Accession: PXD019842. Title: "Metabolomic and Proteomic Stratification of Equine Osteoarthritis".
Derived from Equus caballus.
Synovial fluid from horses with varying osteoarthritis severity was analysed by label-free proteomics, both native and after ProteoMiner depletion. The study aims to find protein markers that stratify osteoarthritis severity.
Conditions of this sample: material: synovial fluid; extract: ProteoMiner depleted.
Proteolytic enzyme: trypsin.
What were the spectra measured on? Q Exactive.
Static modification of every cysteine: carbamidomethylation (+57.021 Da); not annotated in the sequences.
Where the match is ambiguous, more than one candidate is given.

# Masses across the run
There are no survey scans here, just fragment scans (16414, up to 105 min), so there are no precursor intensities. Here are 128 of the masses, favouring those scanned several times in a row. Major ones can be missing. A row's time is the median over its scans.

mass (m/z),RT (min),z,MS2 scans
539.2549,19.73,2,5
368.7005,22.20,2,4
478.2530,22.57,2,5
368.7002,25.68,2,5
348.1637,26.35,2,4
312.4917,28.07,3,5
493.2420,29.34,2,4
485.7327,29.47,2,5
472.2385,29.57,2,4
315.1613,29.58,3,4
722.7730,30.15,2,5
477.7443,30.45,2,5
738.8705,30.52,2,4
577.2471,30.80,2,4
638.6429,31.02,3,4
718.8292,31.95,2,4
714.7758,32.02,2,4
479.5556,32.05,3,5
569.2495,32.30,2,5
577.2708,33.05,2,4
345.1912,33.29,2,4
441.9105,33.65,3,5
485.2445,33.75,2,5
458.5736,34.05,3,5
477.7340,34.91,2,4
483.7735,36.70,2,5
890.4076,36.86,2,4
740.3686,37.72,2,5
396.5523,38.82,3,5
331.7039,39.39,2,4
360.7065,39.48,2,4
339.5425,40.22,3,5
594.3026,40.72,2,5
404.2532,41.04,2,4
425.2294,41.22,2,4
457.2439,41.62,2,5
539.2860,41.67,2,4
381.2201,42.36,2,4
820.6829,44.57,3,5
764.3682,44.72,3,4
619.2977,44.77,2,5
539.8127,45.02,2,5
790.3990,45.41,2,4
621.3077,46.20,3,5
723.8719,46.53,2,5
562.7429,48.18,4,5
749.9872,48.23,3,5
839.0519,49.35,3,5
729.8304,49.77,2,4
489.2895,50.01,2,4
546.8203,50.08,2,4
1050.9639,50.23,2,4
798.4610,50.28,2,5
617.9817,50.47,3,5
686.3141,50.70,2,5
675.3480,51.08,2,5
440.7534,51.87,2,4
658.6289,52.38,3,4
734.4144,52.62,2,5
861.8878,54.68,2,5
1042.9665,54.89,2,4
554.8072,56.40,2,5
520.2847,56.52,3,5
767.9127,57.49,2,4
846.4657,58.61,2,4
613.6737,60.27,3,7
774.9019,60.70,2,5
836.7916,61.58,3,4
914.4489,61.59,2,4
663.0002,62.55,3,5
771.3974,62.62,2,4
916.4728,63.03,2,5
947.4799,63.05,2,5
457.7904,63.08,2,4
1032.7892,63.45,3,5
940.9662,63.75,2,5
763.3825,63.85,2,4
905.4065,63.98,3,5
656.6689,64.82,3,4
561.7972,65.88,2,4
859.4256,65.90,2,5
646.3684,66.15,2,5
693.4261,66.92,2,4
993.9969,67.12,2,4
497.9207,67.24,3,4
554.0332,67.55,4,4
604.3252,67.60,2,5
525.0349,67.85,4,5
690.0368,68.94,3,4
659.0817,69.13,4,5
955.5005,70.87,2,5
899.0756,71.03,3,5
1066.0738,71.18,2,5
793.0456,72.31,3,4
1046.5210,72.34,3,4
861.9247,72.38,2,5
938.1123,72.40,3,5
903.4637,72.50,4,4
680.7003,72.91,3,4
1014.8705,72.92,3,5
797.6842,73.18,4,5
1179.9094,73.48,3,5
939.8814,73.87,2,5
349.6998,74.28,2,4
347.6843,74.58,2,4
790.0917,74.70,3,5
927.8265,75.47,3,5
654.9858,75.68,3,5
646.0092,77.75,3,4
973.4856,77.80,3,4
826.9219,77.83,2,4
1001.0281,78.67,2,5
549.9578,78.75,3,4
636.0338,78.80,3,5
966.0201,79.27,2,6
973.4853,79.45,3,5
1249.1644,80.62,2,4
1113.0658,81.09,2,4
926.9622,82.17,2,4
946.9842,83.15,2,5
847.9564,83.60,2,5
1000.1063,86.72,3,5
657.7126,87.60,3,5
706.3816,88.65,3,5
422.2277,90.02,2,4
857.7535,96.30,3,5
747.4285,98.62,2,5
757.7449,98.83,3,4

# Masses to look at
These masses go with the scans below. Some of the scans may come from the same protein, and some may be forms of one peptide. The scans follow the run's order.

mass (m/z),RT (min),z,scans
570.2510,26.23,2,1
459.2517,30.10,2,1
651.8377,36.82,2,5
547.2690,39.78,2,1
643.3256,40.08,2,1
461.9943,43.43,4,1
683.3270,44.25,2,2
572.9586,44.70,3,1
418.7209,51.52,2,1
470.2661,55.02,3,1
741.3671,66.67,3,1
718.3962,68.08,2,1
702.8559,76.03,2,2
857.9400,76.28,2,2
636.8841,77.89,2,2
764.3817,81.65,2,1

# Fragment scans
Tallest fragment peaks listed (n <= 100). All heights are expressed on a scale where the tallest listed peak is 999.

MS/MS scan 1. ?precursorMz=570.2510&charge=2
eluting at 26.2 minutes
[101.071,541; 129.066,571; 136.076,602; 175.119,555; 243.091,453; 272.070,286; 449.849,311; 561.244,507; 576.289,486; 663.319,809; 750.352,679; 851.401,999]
Candidate peptides:
1. QCTSSTWNR (prob. 99%)
Explained peaks: 101.071: a1; 175.119: y1; 272.070: b2-NH3; 561.244: precursor-H2O++; 576.289: y4; 663.319: y5; 750.352: y6; 851.401: y7

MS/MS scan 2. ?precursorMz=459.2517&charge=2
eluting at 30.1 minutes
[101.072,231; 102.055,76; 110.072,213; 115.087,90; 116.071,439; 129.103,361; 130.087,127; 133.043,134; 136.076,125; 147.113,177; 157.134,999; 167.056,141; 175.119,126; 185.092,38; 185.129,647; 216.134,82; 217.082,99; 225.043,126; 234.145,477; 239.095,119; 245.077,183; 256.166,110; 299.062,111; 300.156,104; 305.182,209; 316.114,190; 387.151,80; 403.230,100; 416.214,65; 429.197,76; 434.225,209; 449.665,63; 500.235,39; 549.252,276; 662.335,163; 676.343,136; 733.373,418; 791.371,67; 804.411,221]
Candidate peptides:
1. LAAIDEASK (prob. 99%)
Explained peaks: 102.055: imm E; 129.103: y1-H2O; 130.087: y1-NH3; 147.113: y1; 157.134: a2; 185.129: b2; 216.134: y2-H2O; 217.082: DE-CO internal; 234.145: y2; 245.077: DE internal; 256.166: b3; 300.156: AID internal; 305.182: y3; 316.114: DEA internal; 416.214: y4-H2O; 429.197: AIDE internal; 434.225: y4; 549.252: y5; 662.335: y6; 733.373: y7; 804.411: y8

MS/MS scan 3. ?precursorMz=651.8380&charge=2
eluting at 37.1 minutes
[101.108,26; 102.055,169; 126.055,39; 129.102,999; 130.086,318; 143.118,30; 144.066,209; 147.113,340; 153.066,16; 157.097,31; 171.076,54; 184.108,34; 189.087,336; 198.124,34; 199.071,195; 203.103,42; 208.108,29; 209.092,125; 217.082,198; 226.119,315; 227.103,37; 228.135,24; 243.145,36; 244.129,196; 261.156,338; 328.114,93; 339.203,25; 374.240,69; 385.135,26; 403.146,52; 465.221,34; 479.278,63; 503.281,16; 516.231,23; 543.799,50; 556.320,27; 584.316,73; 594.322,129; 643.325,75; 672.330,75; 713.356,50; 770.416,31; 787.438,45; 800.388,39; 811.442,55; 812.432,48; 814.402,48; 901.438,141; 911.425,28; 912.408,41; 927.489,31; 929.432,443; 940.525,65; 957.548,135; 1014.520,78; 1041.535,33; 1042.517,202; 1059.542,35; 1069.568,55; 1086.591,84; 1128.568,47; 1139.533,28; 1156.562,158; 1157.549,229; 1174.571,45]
Candidate peptides:
1. DTEGLRQELNK (prob. 99%)
Explained peaks: 101.108: imm K; 102.055: imm E; 129.102: y1-H2O; 130.086: y1-NH3; 147.113: y1; 189.087: a2; 199.071: b2-H2O; 217.082: b2; 228.135: LN internal; 243.145: y2-H2O; 244.129: y2-NH3; 261.156: y2; 328.114: b3-H2O; 374.240: y3; 385.135: b4-H2O; 403.146: b4; 465.221: b8++; 479.278: y8++; 503.281: y4; 516.231: b5; 543.799: y9++; 594.322: y10++; 643.325: precursor-NH3++; 672.330: b6; 770.416: y6-NH3; 787.438: y6; 800.388: b7; 901.438: a8; 911.425: b8-H2O; 912.408: b8-NH3; 929.432: b8; 940.525: y8-NH3; 957.548: y8; 1014.520: a9; 1042.517: b9; 1069.568: y9-NH3; 1086.591: y9; 1128.568: a10; 1139.533: b10-NH3; 1156.562: b10

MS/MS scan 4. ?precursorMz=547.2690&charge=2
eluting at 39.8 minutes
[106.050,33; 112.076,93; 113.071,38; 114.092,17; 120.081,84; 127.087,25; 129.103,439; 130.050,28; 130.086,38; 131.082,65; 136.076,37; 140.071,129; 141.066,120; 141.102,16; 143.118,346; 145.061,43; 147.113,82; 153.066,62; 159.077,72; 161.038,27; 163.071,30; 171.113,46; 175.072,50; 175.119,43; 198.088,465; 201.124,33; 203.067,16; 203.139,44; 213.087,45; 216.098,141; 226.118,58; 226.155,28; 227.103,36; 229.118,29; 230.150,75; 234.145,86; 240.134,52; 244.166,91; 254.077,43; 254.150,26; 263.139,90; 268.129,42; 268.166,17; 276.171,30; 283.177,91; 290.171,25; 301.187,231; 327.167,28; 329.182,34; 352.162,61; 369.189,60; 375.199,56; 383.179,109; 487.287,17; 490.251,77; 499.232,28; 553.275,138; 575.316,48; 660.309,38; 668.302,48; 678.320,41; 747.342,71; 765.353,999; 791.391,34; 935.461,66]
Candidate peptides:
1. ASGIPDRFSGS (prob. 99%)
Explained peaks: 106.050: y1; 120.081: imm F; 131.082: a2; 141.066: b2-H2O; 143.118: GI-CO internal; 145.061: y2-H2O; 159.077: b2; 163.071: y2; 171.113: GI internal; 198.088: b3-H2O; 213.087: PD internal; 216.098: b3; 268.166: GIP internal; 301.187: a4; 329.182: b4; 369.189: PDR internal; 383.179: y7++; 553.275: y5; 660.309: PDRFSG internal; 668.302: y6; 747.342: y7-H2O; 765.353: y7; 935.461: y9

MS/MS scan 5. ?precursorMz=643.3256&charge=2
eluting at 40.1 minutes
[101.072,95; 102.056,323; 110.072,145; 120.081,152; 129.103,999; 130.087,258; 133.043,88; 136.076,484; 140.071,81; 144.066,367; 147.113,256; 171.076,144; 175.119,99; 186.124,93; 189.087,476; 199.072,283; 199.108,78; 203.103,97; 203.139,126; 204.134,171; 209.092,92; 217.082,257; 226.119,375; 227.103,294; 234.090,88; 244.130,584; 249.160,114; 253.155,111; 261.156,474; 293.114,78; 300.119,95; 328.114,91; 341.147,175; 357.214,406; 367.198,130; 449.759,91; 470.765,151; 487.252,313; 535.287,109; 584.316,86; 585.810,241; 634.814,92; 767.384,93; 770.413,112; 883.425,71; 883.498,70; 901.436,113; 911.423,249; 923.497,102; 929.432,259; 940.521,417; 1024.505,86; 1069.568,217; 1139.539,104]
Compared with scan 3, the neutral mass is about 17.02 Da lighter. The peaks in common include that scan's b2, b8 and y1. Shifted by that mass: scan 3's b10 to 1139.539, y2 to 244.130, y3 to 357.214, y6 to 770.413, y8 to 940.521.
Candidate peptides:
1. DTEGLRQELN[Ammonia-loss]K (prob. 75%)
Explained peaks: 101.072: imm Q; 102.056: imm E; 129.103: y1-H2O; 130.087: y1-NH3; 147.113: y1; 189.087: a2; 199.072: b2-H2O; 217.082: b2; 226.119: y2-H2O; 227.103: y2-NH3; 244.130: y2; 328.114: b3-H2O; 357.214: y3; 470.765: y8++; 535.287: y9++; 585.810: y10++; 634.814: precursor-NH3++; 770.413: y6; 883.498: y7; 901.436: a8; 911.423: b8-H2O; 923.497: y8-NH3; 929.432: b8; 940.521: y8; 1024.505: b9-H2O; 1069.568: y9; 1139.539: b10

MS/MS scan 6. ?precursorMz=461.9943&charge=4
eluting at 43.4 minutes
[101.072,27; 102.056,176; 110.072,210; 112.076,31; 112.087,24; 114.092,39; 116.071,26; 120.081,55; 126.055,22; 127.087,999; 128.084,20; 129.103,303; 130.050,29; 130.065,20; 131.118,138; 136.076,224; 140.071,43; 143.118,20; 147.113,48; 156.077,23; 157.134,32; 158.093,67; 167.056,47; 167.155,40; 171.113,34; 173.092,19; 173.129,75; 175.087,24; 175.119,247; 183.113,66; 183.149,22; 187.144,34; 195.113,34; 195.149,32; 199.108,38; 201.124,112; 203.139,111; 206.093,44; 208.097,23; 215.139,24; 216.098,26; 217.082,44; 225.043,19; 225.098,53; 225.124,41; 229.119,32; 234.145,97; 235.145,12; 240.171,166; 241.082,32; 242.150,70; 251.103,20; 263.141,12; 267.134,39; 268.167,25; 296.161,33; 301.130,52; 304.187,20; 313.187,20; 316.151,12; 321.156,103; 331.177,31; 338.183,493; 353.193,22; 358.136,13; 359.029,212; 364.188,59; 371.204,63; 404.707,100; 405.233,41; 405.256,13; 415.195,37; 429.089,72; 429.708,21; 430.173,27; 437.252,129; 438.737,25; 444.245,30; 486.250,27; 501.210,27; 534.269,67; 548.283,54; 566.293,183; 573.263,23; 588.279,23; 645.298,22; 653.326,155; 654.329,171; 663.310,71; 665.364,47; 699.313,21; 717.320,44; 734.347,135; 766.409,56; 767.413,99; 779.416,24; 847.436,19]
Candidate peptides:
1. LQALKDGGGASLAEYHSK (prob. 99%)
Explained peaks: 101.072: imm Q; 102.056: imm E; 110.072: imm H; 129.103: y1-H2O; 136.076: imm Y; 147.113: y1; 225.124: b2-NH3; 234.145: y2; 242.150: b2; 296.161: b3-NH3; 313.187: b3; 353.193: y3-H2O; 371.204: y3; 534.269: y4; 645.298: y5-H2O; 663.310: y5; 717.320: y6-NH3; 734.347: y6; 766.409: b8-NH3; 847.436: y7

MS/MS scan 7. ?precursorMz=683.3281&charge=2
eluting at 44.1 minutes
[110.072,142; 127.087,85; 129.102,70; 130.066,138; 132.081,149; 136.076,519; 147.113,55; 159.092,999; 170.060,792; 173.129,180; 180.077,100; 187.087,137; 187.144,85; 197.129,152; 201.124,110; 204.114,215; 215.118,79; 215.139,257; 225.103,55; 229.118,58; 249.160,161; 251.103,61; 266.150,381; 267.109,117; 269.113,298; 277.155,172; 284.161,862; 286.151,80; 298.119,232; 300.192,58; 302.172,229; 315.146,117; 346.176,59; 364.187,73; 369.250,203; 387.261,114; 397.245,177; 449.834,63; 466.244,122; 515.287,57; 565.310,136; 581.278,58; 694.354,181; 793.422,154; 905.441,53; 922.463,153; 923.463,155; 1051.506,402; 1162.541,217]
Candidate peptides:
1. WQEEVEVYRQ (prob. 99%)
Explained peaks: 136.076: imm Y; 159.092: imm W; 286.151: y2-NH3; 298.119: b2-NH3; 315.146: b2; 466.244: y3; 565.310: y4; 581.278: y9-H2O++; 694.354: y5; 793.422: y6; 905.441: y7-NH3; 922.463: y7; 923.463: y7 isotope; 1051.506: y8; 1162.541: y9-NH3

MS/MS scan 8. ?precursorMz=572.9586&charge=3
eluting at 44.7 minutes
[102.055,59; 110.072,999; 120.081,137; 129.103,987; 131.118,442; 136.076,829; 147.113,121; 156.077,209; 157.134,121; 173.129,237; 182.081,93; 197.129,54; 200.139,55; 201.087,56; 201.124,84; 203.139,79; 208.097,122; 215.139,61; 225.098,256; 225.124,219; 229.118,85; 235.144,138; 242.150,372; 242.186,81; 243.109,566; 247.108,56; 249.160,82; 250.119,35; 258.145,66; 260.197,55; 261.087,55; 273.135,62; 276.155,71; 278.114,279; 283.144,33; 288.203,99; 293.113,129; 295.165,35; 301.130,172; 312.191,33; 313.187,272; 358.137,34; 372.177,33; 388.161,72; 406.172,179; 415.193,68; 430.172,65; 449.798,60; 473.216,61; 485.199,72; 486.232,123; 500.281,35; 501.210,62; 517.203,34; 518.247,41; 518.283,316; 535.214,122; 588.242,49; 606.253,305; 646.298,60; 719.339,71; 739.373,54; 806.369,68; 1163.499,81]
Relative to scan 6, the neutral mass is about 128.09 Da lighter. Recurring here: scan 6's b2 and b3. Shifted by that mass: scan 6's y3 to 243.109 (y2 here), y4 to 406.172 (y3 here), y5 to 535.214 (y4 here), y6 to 606.253 (y5 here), y7 to 719.339 (y6 here).
Candidate peptides:
1. LQALKDGGGASLAEYHS (prob. 99%)
Explained peaks: 102.055: imm E; 110.072: imm H; 136.076: imm Y; 173.129: SL-CO internal; 201.087: AE internal; 201.124: SL internal; 225.098: y2-H2O; 225.124: b2-NH3; 242.150: b2; 242.186: LK internal; 243.109: y2; 273.135: YH-CO internal; 293.113: EY internal; 301.130: YH internal; 313.187: b3; 388.161: y3-H2O; 406.172: y3; 430.172: EYH internal; 501.210: AEYH internal; 517.203: y4-H2O; 535.214: y4; 588.242: y5-H2O; 606.253: y5; 646.298: y13++; 719.339: y6; 806.369: y7; 1163.499: y12

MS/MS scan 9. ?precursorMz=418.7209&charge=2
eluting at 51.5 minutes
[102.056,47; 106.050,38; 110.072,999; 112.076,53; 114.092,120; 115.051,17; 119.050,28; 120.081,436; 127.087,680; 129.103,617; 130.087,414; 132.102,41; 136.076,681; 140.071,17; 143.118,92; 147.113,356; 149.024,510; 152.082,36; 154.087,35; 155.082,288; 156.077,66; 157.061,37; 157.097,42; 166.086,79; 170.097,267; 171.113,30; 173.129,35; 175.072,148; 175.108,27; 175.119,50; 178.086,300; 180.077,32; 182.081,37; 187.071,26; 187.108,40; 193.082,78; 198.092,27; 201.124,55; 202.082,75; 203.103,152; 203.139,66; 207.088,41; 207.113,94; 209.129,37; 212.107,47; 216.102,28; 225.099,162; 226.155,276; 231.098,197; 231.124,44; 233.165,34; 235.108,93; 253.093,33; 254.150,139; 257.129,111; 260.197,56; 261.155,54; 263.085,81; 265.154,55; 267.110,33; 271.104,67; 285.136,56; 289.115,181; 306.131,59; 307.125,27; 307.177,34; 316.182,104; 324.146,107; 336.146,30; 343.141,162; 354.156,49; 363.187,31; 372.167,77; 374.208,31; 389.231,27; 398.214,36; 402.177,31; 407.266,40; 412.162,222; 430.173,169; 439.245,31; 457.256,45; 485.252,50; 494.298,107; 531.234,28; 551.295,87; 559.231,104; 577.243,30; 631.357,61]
Candidate peptides:
1. MPNSFLK (prob. 85%)
Explained peaks: 120.081: imm F; 129.103: y1-H2O; 130.087: y1-NH3; 147.113: y1; 260.197: y2; 343.141: b3; 402.177: a4; 407.266: y3; 412.162: b4-H2O; 430.173: b4; 494.298: y4; 559.231: b5-H2O; 577.243: b5

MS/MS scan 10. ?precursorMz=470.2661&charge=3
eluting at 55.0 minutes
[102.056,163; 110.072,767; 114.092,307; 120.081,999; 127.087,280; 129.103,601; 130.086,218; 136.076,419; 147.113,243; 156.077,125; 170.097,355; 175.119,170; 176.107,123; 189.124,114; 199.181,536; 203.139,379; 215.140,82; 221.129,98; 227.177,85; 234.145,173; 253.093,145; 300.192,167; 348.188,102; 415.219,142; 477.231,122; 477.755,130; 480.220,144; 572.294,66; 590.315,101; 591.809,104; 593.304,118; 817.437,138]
Candidate peptides:
1. LILDHNLLENSK (prob. 99%)
Explained peaks: 102.056: imm E; 110.072: imm H; 129.103: y1-H2O; 130.086: y1-NH3; 147.113: y1; 199.181: a2; 227.177: b2; 234.145: y2; 348.188: y3; 477.231: y4; 477.755: y8++; 480.220: LDHN internal; 590.315: y5; 591.809: y10++; 817.437: y7

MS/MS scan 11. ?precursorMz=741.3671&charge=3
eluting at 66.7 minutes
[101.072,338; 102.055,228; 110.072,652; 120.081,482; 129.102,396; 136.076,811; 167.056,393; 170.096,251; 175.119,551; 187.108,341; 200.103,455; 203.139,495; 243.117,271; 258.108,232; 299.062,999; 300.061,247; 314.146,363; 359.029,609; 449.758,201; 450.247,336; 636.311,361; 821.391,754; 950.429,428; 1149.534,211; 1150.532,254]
Candidate peptides:
1. AQNLYQELLAQEGQADFQR (prob. 90%)
Explained peaks: 101.072: imm Q; 102.055: imm E; 120.081: imm F; 136.076: imm Y; 175.119: y1; 200.103: b2; 258.108: QE internal; 314.146: b3; 450.247: y3; 636.311: y5; 821.391: y7; 950.429: y8; 1149.534: y10; 1150.532: y10 isotope

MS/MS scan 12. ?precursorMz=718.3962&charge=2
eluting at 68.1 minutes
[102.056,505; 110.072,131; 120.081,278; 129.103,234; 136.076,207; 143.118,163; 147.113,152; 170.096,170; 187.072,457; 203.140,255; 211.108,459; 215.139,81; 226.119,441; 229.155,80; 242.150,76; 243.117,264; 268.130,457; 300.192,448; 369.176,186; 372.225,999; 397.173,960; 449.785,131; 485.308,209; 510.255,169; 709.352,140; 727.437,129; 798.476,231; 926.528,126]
Candidate peptides:
1. IN[Ammonia-loss]GEIQALELPQK (prob. 75%)
Explained peaks: 102.056: imm E; 129.103: y1-H2O; 147.113: y1; 187.072: GE internal; 211.108: b2; 226.119: PQ internal; 242.150: IQ internal; 268.130: b3; 369.176: a4; 372.225: y3; 397.173: b4; 485.308: y4; 510.255: b5; 709.352: b7; 727.437: y6; 798.476: y7; 926.528: y8

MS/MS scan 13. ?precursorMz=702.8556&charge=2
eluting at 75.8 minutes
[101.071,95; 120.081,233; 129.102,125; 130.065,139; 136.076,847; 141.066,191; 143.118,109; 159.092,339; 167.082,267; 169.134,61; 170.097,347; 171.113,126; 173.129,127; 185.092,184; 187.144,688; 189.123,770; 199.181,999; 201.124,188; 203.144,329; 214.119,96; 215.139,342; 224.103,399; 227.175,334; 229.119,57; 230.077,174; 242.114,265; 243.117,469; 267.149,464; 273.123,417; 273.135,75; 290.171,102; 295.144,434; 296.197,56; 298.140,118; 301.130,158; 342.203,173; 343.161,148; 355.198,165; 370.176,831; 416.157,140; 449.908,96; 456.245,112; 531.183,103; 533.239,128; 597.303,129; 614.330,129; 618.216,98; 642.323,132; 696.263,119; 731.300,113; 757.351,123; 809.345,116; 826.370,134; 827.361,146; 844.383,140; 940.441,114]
Candidate peptides:
1. LLDNWDSLGTTLG (prob. 99%)
Explained peaks: 159.092: imm W; 171.113: y2-H2O; 189.123: y2; 199.181: a2; 227.175: b2; 290.171: y3; 342.203: b3; 343.161: LDN internal; 416.157: DNW internal; 456.245: b4; 531.183: DNWD internal; 614.330: a5; 642.323: b5; 757.351: b6; 826.370: b7-H2O; 827.361: b7-NH3; 844.383: b7; 940.441: b8-NH3

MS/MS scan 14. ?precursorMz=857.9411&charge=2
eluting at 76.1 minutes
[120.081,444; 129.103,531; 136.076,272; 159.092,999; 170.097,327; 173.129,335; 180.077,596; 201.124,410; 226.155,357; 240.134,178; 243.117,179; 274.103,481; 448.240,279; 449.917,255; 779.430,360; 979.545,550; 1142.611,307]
Candidate peptides:
1. ISGEWYSIFLASDVK (prob. 50%)
2. ISGEWYSIFVASDIK (prob. 40%)
Explained peaks, assuming the first: 120.081: imm F; 129.103: y1-H2O; 136.076: imm Y; 159.092: imm W; 173.129: a2; 201.124: b2; 240.134: b3-H2O; 274.103: SGE internal; 448.240: y4; 779.430: y7; 979.545: y9; 1142.611: y10

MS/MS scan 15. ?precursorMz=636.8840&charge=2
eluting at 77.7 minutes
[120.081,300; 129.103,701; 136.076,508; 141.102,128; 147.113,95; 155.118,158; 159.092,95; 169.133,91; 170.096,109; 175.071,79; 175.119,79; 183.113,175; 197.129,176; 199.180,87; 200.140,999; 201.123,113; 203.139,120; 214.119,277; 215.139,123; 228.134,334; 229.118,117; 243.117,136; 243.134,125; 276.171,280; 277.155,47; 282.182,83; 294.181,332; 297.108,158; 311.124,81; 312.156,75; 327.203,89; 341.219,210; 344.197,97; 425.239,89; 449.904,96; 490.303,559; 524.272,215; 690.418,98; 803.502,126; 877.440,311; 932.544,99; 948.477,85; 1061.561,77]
Candidate peptides:
1. NLLELSLPVFK (prob. 99%)
Explained peaks: 120.081: imm F; 129.103: y1-H2O; 147.113: y1; 200.140: a2; 228.134: b2; 276.171: y2-H2O; 277.155: y2-NH3; 294.181: y2; 341.219: b3; 344.197: PVF internal; 490.303: y4; 690.418: y6; 803.502: y7; 932.544: y8
Likely interfering peptide: VNLAPFSEELR (2+), giving 175.119: y1; 214.119: b2; 327.203: b3; 877.440: y7; 948.477: y8; 1061.561: y9

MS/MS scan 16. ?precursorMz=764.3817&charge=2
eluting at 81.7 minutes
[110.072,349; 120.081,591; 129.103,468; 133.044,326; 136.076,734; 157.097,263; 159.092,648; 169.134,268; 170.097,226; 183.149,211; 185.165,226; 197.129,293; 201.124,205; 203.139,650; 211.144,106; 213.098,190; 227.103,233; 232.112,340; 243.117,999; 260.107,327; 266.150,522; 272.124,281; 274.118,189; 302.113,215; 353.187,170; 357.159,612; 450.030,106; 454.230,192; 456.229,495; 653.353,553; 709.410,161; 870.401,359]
Candidate peptides:
1. GVDWSDPLPVCVIA (prob. 65%)
Explained peaks: 129.103: a2; 133.044: imm C(cam); 157.097: b2; 159.092: imm W; 203.139: y2; 272.124: b3; 357.159: PVC internal; 456.229: PVCV internal; 870.401: b8

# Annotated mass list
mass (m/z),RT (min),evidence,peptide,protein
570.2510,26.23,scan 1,QCTSSTWNR,HSPG2
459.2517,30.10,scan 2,LAAIDEASK,APOA1
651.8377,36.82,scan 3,DTEGLRQELNK,APOA1
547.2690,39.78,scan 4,ASGIPDRFSGS,a variant or close relative of IGL
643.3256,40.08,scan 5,DTEGLRQELN[Ammonia-loss]K (uncertain),"APOA1, if the peptide is right"
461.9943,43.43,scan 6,LQALKDGGGASLAEYHSK,APOA1
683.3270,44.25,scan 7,WQEEVEVYRQ,APOA1
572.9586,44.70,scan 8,LQALKDGGGASLAEYHS,APOA1
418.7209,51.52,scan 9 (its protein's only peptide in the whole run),MPNSFLK,RYR3 (rests on one peptide)
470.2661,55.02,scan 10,LILDHNLLENSK,LUM
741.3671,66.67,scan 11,AQNLYQELLAQEGQADFQR,APOB
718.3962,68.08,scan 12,IN[Ammonia-loss]GEIQALELPQK (uncertain),"APOB, if the peptide is right"
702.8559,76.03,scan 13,LLDNWDSLGTTLG,APOA1
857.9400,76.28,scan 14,ISGEWYSIFLASDVK (uncertain),"Major allergen Equ c 1 (Q95182), if the peptide is right"
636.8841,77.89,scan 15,NLLELSLPVFK,APOB
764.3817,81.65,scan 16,GVDWSDPLPVCVIA (uncertain),"C4BPA, if the peptide is right"

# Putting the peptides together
- Scans 2, 3, 6, 7, 8 and 13: 6 peptides of Apolipoprotein A-I (APOA1, A0A9L0RR06). These scans cover residues 69-81, 101-111, 131-140, 186-203 and 238-246 of its 251 residues. Scan 5 may belong here too.
- Scans 11 and 15: 2 peptides of Apolipoprotein B (APOB, A0A3Q2HRX3). These scans cover residues 3303-3313 and 4136-4154 of its 4562 residues. Scan 12 may belong here too.